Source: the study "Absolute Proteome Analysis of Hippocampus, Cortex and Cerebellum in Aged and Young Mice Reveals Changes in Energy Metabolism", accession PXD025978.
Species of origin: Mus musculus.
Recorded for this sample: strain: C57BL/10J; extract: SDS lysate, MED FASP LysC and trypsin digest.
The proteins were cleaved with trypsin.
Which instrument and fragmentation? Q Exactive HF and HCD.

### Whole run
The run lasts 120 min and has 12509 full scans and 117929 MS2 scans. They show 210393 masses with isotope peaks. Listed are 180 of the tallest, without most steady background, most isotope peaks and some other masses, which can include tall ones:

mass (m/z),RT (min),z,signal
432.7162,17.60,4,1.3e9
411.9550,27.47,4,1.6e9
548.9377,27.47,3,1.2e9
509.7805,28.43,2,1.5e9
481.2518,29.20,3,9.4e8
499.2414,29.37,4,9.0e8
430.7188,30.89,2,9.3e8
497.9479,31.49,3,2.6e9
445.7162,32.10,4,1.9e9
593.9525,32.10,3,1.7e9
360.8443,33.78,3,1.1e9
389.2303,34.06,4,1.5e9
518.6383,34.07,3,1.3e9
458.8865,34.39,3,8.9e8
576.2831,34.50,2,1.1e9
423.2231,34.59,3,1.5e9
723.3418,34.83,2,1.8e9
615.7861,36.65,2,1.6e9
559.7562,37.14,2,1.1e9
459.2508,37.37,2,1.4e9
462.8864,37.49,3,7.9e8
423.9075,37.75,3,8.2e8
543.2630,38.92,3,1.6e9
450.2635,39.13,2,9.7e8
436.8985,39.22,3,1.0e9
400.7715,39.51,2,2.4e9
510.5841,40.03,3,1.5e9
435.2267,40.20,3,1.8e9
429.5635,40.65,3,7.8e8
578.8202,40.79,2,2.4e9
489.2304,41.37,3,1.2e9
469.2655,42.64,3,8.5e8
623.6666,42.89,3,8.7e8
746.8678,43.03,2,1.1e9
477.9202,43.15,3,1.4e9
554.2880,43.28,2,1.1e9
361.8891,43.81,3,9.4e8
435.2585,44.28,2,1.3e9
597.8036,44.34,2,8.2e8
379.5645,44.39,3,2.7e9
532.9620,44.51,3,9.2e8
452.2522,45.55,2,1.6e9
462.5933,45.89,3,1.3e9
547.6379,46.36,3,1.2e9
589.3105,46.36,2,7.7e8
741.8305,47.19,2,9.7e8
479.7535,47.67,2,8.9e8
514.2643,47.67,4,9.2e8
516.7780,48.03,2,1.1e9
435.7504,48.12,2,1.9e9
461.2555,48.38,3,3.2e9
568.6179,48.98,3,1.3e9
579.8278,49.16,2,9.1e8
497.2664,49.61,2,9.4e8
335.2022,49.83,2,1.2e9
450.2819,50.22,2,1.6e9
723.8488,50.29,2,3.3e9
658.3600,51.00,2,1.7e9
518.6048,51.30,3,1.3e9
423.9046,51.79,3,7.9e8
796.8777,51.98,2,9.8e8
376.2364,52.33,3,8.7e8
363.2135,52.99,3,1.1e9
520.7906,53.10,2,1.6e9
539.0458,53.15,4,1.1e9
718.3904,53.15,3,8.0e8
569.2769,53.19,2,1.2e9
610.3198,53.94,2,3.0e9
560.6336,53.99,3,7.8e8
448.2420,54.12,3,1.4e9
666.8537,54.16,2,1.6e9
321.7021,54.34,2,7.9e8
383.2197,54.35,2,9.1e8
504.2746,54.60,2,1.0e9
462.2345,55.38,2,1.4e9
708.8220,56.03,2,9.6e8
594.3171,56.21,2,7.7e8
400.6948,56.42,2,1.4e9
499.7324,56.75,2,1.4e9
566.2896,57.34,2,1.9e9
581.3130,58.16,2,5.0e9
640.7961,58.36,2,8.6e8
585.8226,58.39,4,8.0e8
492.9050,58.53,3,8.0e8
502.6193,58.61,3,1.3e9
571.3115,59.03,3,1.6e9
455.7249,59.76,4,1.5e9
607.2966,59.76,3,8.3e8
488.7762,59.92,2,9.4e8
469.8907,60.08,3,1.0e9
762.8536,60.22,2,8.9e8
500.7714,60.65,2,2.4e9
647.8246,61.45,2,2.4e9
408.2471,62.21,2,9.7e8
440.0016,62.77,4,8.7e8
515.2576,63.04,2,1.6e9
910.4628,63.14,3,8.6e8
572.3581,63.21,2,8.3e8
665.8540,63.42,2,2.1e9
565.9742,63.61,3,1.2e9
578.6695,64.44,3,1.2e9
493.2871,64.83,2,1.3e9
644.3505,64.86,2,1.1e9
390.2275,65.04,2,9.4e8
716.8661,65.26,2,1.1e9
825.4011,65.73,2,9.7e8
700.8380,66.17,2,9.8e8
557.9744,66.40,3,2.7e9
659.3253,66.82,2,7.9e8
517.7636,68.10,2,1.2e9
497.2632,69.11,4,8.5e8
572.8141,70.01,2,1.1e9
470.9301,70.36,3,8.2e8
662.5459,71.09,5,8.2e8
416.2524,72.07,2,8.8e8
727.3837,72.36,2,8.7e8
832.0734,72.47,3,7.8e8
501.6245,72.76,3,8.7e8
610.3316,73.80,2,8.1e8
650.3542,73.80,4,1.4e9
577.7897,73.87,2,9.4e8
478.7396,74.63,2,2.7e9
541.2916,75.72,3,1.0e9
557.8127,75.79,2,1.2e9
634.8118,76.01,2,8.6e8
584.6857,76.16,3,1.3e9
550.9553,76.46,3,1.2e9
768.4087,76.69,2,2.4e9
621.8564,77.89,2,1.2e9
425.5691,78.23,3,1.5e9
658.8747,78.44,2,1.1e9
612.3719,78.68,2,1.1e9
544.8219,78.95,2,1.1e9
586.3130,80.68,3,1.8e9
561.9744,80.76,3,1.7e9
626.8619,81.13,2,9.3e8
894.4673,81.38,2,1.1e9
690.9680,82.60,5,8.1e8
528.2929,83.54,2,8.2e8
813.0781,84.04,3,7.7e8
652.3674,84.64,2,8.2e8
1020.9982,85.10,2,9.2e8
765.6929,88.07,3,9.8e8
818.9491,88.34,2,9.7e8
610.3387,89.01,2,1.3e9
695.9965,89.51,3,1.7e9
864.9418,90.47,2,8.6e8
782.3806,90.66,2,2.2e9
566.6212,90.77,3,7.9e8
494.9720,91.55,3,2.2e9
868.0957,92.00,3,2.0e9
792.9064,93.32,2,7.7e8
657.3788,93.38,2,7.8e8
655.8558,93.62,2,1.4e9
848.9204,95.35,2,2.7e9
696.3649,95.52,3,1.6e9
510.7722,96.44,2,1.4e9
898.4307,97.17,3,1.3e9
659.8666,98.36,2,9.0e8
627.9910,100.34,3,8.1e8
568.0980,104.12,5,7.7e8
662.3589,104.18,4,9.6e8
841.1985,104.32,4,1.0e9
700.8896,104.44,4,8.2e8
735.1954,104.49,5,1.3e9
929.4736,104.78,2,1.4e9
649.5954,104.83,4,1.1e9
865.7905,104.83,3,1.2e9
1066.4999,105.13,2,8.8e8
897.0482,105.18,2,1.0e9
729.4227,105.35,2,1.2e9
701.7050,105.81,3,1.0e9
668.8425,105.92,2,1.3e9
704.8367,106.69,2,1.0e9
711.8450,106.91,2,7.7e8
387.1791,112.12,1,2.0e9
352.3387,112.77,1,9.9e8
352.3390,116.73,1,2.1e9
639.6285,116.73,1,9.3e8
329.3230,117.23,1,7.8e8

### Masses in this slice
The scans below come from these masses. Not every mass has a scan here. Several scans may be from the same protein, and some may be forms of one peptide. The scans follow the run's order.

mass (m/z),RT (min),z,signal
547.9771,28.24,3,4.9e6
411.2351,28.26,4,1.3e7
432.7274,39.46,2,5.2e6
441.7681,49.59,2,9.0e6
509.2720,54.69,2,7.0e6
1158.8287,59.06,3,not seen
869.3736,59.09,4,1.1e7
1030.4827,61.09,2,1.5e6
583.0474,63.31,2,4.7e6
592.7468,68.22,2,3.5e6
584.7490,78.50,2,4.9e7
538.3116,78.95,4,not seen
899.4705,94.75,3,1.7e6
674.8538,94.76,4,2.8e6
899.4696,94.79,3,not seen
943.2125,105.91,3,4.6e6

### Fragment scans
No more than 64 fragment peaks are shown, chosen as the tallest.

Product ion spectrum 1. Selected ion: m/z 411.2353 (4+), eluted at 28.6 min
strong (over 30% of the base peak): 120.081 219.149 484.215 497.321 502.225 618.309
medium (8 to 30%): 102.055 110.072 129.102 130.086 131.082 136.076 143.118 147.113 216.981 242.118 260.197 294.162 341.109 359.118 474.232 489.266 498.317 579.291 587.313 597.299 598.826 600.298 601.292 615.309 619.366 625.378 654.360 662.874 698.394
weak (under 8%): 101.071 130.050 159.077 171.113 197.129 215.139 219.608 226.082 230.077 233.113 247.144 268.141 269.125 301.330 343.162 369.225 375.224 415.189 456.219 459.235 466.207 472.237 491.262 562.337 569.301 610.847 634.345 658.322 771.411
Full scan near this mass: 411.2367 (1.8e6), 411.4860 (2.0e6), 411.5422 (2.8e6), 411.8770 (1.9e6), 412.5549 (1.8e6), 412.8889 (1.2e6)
Best hit: FVASNQRTIQPPRK [99%]
Fragment ions: imm(Q) at 101.071, imm(F) at 120.081, y1-H2O at 129.102, y1-NH3 at 130.086, internal AS-CO at 131.082, internal VA-CO at 143.118, y1 at 147.113, internal AS at 159.077, internal VA at 171.113, internal TI-H2O at 197.129, internal TI at 215.139, a2 at 219.149, b2 at 247.144, y9 3+ at 375.224, y4 at 497.321, b5-NH3 at 502.225, y9 2+ at 562.337, y10-NH3 2+ at 610.847, y10 2+ at 619.366, y5 at 625.378, y11-NH3 2+ at 654.360, y11 2+ at 662.874, y12 2+ at 698.394

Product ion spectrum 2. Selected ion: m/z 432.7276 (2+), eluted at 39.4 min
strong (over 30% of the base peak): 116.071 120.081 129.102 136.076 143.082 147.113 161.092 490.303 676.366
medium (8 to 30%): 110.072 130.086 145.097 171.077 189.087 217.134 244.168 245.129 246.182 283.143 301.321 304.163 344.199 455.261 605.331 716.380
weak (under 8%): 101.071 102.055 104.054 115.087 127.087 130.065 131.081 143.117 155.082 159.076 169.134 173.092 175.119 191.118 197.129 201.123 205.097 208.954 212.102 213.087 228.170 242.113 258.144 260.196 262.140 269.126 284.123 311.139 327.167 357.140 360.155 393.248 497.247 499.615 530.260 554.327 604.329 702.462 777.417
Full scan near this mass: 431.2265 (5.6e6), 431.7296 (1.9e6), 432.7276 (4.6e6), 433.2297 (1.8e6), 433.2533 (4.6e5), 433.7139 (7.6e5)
Best hit: STADPFVK [99%]
Fragment ions: imm(F) at 120.081, y1-H2O at 129.102, y1-NH3 at 130.086, internal TA-CO at 145.097, y1 at 147.113, internal TA-H2O at 155.082, a2 at 161.092, b2-H2O at 171.077, internal TA at 173.092, b2 at 189.087, internal DP at 213.087, internal PF-CO at 217.134, y2-H2O at 228.170, b3-H2O at 242.113, internal PF at 245.129, y2 at 246.182, internal ADP at 284.123, internal PFV at 344.199, b4-H2O at 357.140, internal DPF at 360.155, y3 at 393.248, y4 at 490.303, y5 at 605.331, y6 at 676.366, y7 at 777.417

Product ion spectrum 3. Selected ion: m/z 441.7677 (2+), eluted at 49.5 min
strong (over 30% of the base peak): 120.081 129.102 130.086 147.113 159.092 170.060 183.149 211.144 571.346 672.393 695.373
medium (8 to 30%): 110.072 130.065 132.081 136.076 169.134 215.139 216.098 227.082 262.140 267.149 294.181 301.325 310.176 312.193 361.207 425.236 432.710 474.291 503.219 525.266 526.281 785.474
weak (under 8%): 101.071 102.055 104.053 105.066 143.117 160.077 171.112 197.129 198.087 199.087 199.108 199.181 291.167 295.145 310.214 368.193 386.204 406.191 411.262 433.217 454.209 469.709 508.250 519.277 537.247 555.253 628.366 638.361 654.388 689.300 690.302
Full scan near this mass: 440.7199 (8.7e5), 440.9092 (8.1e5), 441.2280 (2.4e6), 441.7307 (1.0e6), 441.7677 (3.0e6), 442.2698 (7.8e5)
Best hit: PITPLVDK [99%]
Fragment ions: y1-H2O at 129.102, y1-NH3 at 130.086, y1 at 147.113, internal TP-CO at 171.112, a2 at 183.149, internal IT-H2O at 197.129, internal TP at 199.108, b2 at 211.144, internal IT at 215.139, y2 at 262.140, b3-H2O at 294.181, internal PLV at 310.214, b3 at 312.193, y3 at 361.207, internal TPLV at 411.262, internal PLVD at 425.236, y4 at 474.291, y5 at 571.346, y6-H2O at 654.388, y6 at 672.393, y7 at 785.474

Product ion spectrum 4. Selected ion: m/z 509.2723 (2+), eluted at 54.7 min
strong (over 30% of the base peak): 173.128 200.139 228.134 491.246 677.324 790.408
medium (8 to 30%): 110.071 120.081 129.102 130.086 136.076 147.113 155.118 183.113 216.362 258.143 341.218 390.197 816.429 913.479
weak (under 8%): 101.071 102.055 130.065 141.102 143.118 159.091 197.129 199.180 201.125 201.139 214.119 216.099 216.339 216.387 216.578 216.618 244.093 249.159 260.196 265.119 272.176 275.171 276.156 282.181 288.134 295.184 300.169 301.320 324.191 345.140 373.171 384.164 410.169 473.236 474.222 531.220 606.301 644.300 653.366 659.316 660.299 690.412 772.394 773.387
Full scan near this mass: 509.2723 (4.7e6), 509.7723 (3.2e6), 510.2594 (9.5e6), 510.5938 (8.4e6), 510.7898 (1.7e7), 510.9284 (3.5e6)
Best hit: NLIWTNEK [99%]
Fragment ions: imm(E) at 102.055, y1-H2O at 129.102, y1-NH3 at 130.086, y1 at 147.113, imm(W) at 159.091, a2 at 200.139, internal TN at 216.099, b2 at 228.134, internal NE at 244.093, y2-H2O at 258.143, internal IW-CO at 272.176, y2 at 276.156, internal WT at 288.134, internal IW at 300.169, b3-NH3 at 324.191, b3 at 341.218, internal TNE at 345.140, y3-NH3 at 373.171, y3 at 390.197, y4-H2O at 473.236, y4-NH3 at 474.222, y4 at 491.246, internal WTNE at 531.220, y5-H2O at 659.316, y5-NH3 at 660.299, y5 at 677.324, y6-H2O at 772.394, y6-NH3 at 773.387, y6 at 790.408

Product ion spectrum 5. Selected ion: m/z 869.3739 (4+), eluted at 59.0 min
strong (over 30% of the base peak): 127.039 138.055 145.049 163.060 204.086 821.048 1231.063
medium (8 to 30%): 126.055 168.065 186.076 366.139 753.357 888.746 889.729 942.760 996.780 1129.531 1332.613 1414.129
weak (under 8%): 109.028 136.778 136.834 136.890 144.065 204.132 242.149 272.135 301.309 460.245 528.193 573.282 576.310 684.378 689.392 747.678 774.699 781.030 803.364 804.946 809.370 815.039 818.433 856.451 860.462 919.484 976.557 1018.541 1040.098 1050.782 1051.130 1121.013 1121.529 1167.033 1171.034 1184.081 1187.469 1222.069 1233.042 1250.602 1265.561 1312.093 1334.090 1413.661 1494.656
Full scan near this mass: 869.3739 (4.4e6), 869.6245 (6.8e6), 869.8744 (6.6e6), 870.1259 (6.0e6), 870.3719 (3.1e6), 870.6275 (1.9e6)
Best hit: RDAMVGN[Glycan:HexNAc2Hex5]YTCEVTELSREGK [90%]
Fragment ions: oxonium HexNAc fragment at 138.055, oxonium HexNAc fragment at 144.065, oxonium HexNAc-2H2O at 168.065, oxonium HexNAc-H2O at 186.076, oxonium HexNAc at 204.086, y2 at 204.132, b2 at 272.135, oxonium HexHexNAc at 366.139, y8 2+ at 460.245, oxonium Hex2HexNAc at 528.193, b5 at 573.282, y5 at 576.310, y6 at 689.392, Y0 3+ at 753.357, y7 at 818.433, Y1 3+ at 821.048, Y2 3+ at 888.746, y8 at 919.484, Y3 3+ at 942.760, Y4 3+ at 996.780, y9 at 1018.541, Y5 3+ at 1050.782, Y0 2+ at 1129.531, Y1 2+ at 1231.063, y11 at 1250.602, Y2 2+ at 1332.613, Y4 2+ at 1494.656

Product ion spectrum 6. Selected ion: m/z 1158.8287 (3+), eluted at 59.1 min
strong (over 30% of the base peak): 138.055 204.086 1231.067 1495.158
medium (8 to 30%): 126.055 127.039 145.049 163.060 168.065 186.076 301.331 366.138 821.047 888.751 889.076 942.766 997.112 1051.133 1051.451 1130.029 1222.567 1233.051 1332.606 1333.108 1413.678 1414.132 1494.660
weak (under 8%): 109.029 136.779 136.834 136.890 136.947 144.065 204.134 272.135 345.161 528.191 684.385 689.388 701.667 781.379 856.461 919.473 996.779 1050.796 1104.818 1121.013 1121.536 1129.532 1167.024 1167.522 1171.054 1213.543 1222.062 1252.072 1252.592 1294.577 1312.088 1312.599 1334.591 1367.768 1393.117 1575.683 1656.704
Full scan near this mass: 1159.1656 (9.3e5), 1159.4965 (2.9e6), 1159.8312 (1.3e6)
Best hit: RDAM[Oxidation]VGN[Glycan:HexNAc2Hex4Fuc1]YTCEVTELSREGK [90%]
Fragment ions: oxonium HexNAc fragment at 138.055, oxonium HexNAc fragment at 144.065, oxonium HexNAc-2H2O at 168.065, oxonium HexNAc-H2O at 186.076, oxonium HexNAc at 204.086, y2 at 204.134, b2 at 272.135, oxonium HexHexNAc at 366.138, oxonium Hex2HexNAc at 528.191, y6 at 689.388, y8 at 919.473, Y2+Fuc 3+ at 942.766, Y1+Fuc 2+ at 1312.088, Y1+Fuc 2+ isotope at 1312.599

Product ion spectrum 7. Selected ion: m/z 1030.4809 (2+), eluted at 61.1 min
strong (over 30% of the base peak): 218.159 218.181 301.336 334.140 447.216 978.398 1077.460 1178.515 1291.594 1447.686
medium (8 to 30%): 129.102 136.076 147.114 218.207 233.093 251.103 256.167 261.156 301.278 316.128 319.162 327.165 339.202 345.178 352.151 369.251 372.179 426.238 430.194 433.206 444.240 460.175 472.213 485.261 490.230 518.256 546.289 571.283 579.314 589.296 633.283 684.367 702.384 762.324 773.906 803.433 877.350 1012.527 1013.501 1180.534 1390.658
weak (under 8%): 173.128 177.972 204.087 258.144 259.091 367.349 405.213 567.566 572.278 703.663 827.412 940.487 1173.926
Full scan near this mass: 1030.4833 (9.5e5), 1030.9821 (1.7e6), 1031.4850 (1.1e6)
Best hit: unknown

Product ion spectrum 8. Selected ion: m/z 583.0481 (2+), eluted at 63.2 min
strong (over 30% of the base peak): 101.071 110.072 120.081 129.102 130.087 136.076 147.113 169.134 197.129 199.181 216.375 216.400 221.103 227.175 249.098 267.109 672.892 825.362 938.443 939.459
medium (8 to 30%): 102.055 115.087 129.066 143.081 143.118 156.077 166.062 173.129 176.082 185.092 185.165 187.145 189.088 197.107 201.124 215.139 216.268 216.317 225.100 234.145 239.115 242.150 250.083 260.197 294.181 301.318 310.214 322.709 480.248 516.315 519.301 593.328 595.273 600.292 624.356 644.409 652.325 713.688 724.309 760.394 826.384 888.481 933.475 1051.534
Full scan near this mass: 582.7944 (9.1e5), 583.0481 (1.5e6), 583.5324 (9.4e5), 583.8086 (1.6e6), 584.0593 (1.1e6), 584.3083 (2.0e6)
Best hit: no reliable match

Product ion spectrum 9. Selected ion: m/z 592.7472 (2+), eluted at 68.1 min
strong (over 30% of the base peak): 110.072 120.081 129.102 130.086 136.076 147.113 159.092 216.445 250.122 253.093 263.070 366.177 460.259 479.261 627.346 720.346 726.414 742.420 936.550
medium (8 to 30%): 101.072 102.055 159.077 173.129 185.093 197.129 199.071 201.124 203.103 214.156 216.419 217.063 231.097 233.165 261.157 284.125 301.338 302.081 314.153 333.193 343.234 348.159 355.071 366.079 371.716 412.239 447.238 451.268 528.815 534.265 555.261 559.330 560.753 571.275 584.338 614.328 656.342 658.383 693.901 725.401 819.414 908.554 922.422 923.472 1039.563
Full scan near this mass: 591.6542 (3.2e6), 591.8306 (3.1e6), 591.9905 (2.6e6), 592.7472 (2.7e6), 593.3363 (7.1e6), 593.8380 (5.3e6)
Best hit: M[Oxidation]DCVWSNWK [99%]
Fragment ions: y1-H2O at 129.102, y1-NH3 at 130.086, y1 at 147.113, imm(W) at 159.092, b2-CH4SO at 199.071, b2 at 263.070, b3-CH4SO at 302.081, y2 at 333.193, b3 at 366.079, y3 at 447.238, y4 at 534.265, y5 at 720.346, y6 at 819.414, y7 at 922.422

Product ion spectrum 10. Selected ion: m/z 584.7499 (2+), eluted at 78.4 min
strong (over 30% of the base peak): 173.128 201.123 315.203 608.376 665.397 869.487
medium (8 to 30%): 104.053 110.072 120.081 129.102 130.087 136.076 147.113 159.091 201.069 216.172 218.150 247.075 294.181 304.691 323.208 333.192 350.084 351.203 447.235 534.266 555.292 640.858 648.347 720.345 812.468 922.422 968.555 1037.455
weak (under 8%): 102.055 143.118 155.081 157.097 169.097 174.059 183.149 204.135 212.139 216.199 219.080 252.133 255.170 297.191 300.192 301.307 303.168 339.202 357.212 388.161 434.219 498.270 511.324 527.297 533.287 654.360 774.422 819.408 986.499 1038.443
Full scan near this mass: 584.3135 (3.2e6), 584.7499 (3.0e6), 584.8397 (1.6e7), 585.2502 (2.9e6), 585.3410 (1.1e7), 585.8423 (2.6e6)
Compared with scan 9, the neutral mass is about 15.99 Da lighter. The peaks in common include scan 9's y1, y2, y3, y4, y5, y6 and y7. Moved by the same mass: scan 9's b2 to 247.075, b3 to 350.084.
Best hit: MDCVWSNWK [99%]
Fragment ions: imm(M) at 104.053, y1-H2O at 129.102, y1-NH3 at 130.087, y1 at 147.113, imm(W) at 159.091, a2 at 219.080, b2 at 247.075, y2 at 333.192, b3 at 350.084, internal WSN at 388.161, y3 at 447.235, y4 at 534.266, y5 at 720.345, y6 at 819.408, y7 at 922.422, y8 at 1037.455
Apparently also in the isolation window: SLVGFGPPVPAK/2 at m/z 584.84, with b2 at 201.123, y2 at 218.150, b3 at 300.192, y3 at 315.203, b4 at 357.212, y5 at 511.324, y6 at 608.376, y7 at 665.397, y8 at 812.468, y9 at 869.487, y10 at 968.555

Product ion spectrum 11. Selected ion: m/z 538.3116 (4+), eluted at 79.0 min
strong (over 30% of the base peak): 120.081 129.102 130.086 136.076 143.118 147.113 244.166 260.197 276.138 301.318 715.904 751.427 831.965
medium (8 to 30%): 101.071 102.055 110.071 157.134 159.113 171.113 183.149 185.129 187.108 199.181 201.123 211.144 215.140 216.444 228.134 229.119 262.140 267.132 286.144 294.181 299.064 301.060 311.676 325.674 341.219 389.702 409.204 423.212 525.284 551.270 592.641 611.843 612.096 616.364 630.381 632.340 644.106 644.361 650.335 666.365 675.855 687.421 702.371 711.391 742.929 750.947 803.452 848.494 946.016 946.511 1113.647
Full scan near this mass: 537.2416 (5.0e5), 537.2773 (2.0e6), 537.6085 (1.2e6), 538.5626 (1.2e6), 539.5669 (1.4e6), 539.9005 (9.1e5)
Best hit: ERHQVQLLGRGFIAGIDLK [99%]
Fragment ions: imm(Q) at 101.071, a1 at 102.055, imm(H) at 110.071, imm(F) at 120.081, y1-H2O at 129.102, y1-NH3 at 130.086, y1 at 147.113, y2 at 260.197, b4-H2O 2+ at 267.132, b4 2+ at 276.138, b5 2+ at 325.674, internal VQL at 341.219, b6 2+ at 389.702, b3 at 423.212, b4 at 551.270, y6 at 616.364, y12 2+ at 630.381, b5 at 650.335, b12 2+ at 711.391, y14 2+ at 750.947, b14 2+ at 803.452, b15 2+ at 831.965, b17 2+ at 946.016, b17 2+ isotope at 946.511

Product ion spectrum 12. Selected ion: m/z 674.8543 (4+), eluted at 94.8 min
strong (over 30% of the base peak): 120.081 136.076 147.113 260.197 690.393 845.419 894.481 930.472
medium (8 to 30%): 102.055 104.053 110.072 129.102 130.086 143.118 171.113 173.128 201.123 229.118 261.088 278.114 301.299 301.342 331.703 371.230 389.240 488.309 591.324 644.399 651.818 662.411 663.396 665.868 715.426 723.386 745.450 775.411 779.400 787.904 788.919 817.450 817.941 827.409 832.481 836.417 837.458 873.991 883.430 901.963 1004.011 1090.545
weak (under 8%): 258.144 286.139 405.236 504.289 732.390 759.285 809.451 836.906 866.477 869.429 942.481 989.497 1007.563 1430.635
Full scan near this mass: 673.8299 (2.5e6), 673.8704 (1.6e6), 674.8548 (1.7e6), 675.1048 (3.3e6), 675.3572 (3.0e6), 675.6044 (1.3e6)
Best hit: SLRFSVFGIDEDERNVSTGVVELK [99%]
Fragment ions: imm(E) at 102.055, imm(F) at 120.081, y1-H2O at 129.102, y1-NH3 at 130.086, internal GI-CO at 143.118, y1 at 147.113, internal GI at 171.113, a2 at 173.128, b2 at 201.123, internal ID at 229.118, internal TGV at 258.144, y2 at 260.197, internal GID at 286.139, y3-H2O at 371.230, y3 at 389.240, y4 at 488.309, b4 at 504.289, b5 at 591.324, y6 at 644.399, y12 2+ at 665.868, b6 at 690.393, y13 2+ at 723.386, y7 at 745.450, y14-NH3 2+ at 779.400, y14 2+ at 787.904, y8 at 832.481, y15-H2O 2+ at 836.417, y15-NH3 2+ at 836.906, b7 at 837.458, y15 2+ at 845.419, b15 2+ at 883.430, b8 at 894.481, y16 2+ at 901.963, y17 2+ at 930.472, y18 2+ at 1004.011, b9 at 1007.563

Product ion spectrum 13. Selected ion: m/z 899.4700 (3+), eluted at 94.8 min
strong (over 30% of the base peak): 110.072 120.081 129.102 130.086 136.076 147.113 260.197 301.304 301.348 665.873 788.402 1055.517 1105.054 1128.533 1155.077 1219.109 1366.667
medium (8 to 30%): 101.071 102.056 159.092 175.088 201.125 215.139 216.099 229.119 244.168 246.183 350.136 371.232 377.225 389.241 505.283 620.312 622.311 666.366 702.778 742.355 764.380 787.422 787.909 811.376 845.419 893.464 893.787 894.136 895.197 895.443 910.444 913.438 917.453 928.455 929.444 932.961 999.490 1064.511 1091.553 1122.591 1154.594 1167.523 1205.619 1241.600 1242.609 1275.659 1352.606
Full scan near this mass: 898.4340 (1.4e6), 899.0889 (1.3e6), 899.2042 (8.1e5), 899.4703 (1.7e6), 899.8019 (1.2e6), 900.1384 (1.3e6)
The same neutral mass as scan 12, in a different charge state and at about the same time. Shared peaks include scan 12's b2, y1, y2, y3, y12 2+, y14 2+ and y15 2+.
Best hit: SLRFSVFGIDEDERNVSTGVVELK [90%]
Fragment ions: imm(E) at 102.056, imm(F) at 120.081, y1-H2O at 129.102, y1-NH3 at 130.086, y1 at 147.113, b2 at 201.125, internal ID at 229.119, y2 at 260.197, y3-H2O at 371.232, y3 at 389.241, y12 2+ at 665.873, y14 2+ at 787.909, y15 2+ at 845.419, precursor-H2O 3+ at 893.464, precursor-NH3 3+ at 893.787, b16 2+ at 932.961, b19 2+ at 1055.517, b20 2+ at 1105.054, b10 at 1122.591, b21 2+ at 1154.594, b22 2+ at 1219.109, b23 2+ at 1275.659, b12 at 1366.667

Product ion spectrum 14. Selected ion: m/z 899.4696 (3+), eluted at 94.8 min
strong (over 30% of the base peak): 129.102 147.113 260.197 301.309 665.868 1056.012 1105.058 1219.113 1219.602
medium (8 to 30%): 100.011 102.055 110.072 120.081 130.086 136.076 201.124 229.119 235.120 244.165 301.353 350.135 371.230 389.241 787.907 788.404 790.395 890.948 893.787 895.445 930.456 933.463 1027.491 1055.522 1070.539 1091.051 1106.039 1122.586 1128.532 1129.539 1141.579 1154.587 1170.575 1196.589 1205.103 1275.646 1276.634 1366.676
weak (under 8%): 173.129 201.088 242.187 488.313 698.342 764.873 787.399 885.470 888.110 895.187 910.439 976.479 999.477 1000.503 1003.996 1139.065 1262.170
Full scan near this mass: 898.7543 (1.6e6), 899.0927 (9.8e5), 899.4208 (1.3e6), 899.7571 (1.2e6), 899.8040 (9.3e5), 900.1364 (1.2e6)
The same neutral mass as scan 12, in a different charge state and at about the same time. The peaks in common include scan 12's y1, y2, y3, y4, y12 2+, y14 2+, y17 2+ and y18 2+.
Best hit: SLRFSVFGIDEDERNVSTGVVELK [99%]
Fragment ions: imm(E) at 102.055, imm(F) at 120.081, y1-H2O at 129.102, y1-NH3 at 130.086, y1 at 147.113, a2 at 173.129, b2 at 201.124, internal ID at 229.119, y2-H2O at 242.187, y2 at 260.197, y3-H2O at 371.230, y3 at 389.241, y4 at 488.313, y12 2+ at 665.868, y14 2+ at 787.907, precursor-NH3 3+ at 893.787, y17 2+ at 930.456, b17 2+ at 976.479, y18 2+ at 1003.996, b19 2+ at 1055.522, b20 2+ at 1105.058, b10 at 1122.586, b21 2+ at 1154.587, y21 2+ at 1170.575, b22 2+ at 1219.113, b23 2+ at 1275.646, b12 at 1366.676

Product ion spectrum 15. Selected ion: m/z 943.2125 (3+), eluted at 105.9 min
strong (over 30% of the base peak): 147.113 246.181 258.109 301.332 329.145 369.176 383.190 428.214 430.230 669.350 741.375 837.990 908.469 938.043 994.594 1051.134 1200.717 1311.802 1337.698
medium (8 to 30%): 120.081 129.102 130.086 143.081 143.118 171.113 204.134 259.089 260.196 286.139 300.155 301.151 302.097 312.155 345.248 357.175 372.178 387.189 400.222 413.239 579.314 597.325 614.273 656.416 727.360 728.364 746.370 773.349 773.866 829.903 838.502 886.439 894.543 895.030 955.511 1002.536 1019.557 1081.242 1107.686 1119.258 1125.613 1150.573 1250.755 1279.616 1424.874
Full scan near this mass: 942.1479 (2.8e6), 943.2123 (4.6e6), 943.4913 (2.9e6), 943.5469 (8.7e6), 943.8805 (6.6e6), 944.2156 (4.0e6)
Best hit: AADAVGEILLSLSYLPTAERLTVVVVK [99%]
Fragment ions: y1-H2O at 129.102, y1-NH3 at 130.086, b2 at 143.081, y1 at 147.113, y2 at 246.181, b3 at 258.109, internal DAV at 286.139, internal GEI at 300.155, a4 at 301.151, b4 at 329.145, y3 at 345.248, internal ADAV at 357.175, a5 at 400.222, internal GEIL at 413.239, b5 at 428.214, b7 at 614.273, b8 at 727.360, y15 2+ at 837.990, y16 2+ at 894.543, y17 2+ at 938.043, y18 2+ at 994.594, y19 2+ at 1051.134, y20 2+ at 1107.686, y22 2+ at 1200.717, y12 at 1311.802, y13 at 1424.874

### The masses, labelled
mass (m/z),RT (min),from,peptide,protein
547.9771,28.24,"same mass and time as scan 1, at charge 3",FVASNQRTIQPPRK,Cd47
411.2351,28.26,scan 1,FVASNQRTIQPPRK,Cd47
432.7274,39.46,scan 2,STADPFVK,Syt12
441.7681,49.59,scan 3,PITPLVDK,Armt1
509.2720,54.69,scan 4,NLIWTNEK,Syt12
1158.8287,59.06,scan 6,RDAM[Oxidation]VGN[Glycan:HexNAc2Hex4Fuc1]YTCEVTELSREGK,Cd47
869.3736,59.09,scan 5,RDAMVGN[Glycan:HexNAc2Hex5]YTCEVTELSREGK,Cd47
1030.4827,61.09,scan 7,no label,-
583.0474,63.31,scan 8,no label,-
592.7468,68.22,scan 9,M[Oxidation]DCVWSNWK,Rtn1
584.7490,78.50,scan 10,MDCVWSNWK,Rtn1
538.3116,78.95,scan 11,ERHQVQLLGRGFIAGIDLK,Ddx23
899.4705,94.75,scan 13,SLRFSVFGIDEDERNVSTGVVELK,Syt12
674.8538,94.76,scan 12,SLRFSVFGIDEDERNVSTGVVELK,Syt12
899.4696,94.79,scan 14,SLRFSVFGIDEDERNVSTGVVELK,Syt12
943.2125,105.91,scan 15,AADAVGEILLSLSYLPTAERLTVVVVK,Syt12

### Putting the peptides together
- Scans 1, 5 and 6: 2 peptides of Leukocyte surface antigen CD47 (Cd47, A0A2R8W6P0). These scans cover residues 103-122 and 310-323 of its 342 residues.
- Scans 2, 4, 12, 13, 14 and 15: 4 peptides of Synaptotagmin-12 (Syt12, Q920N7). These scans cover residues 234-257, 280-306 and 309-324 of its 421 residues.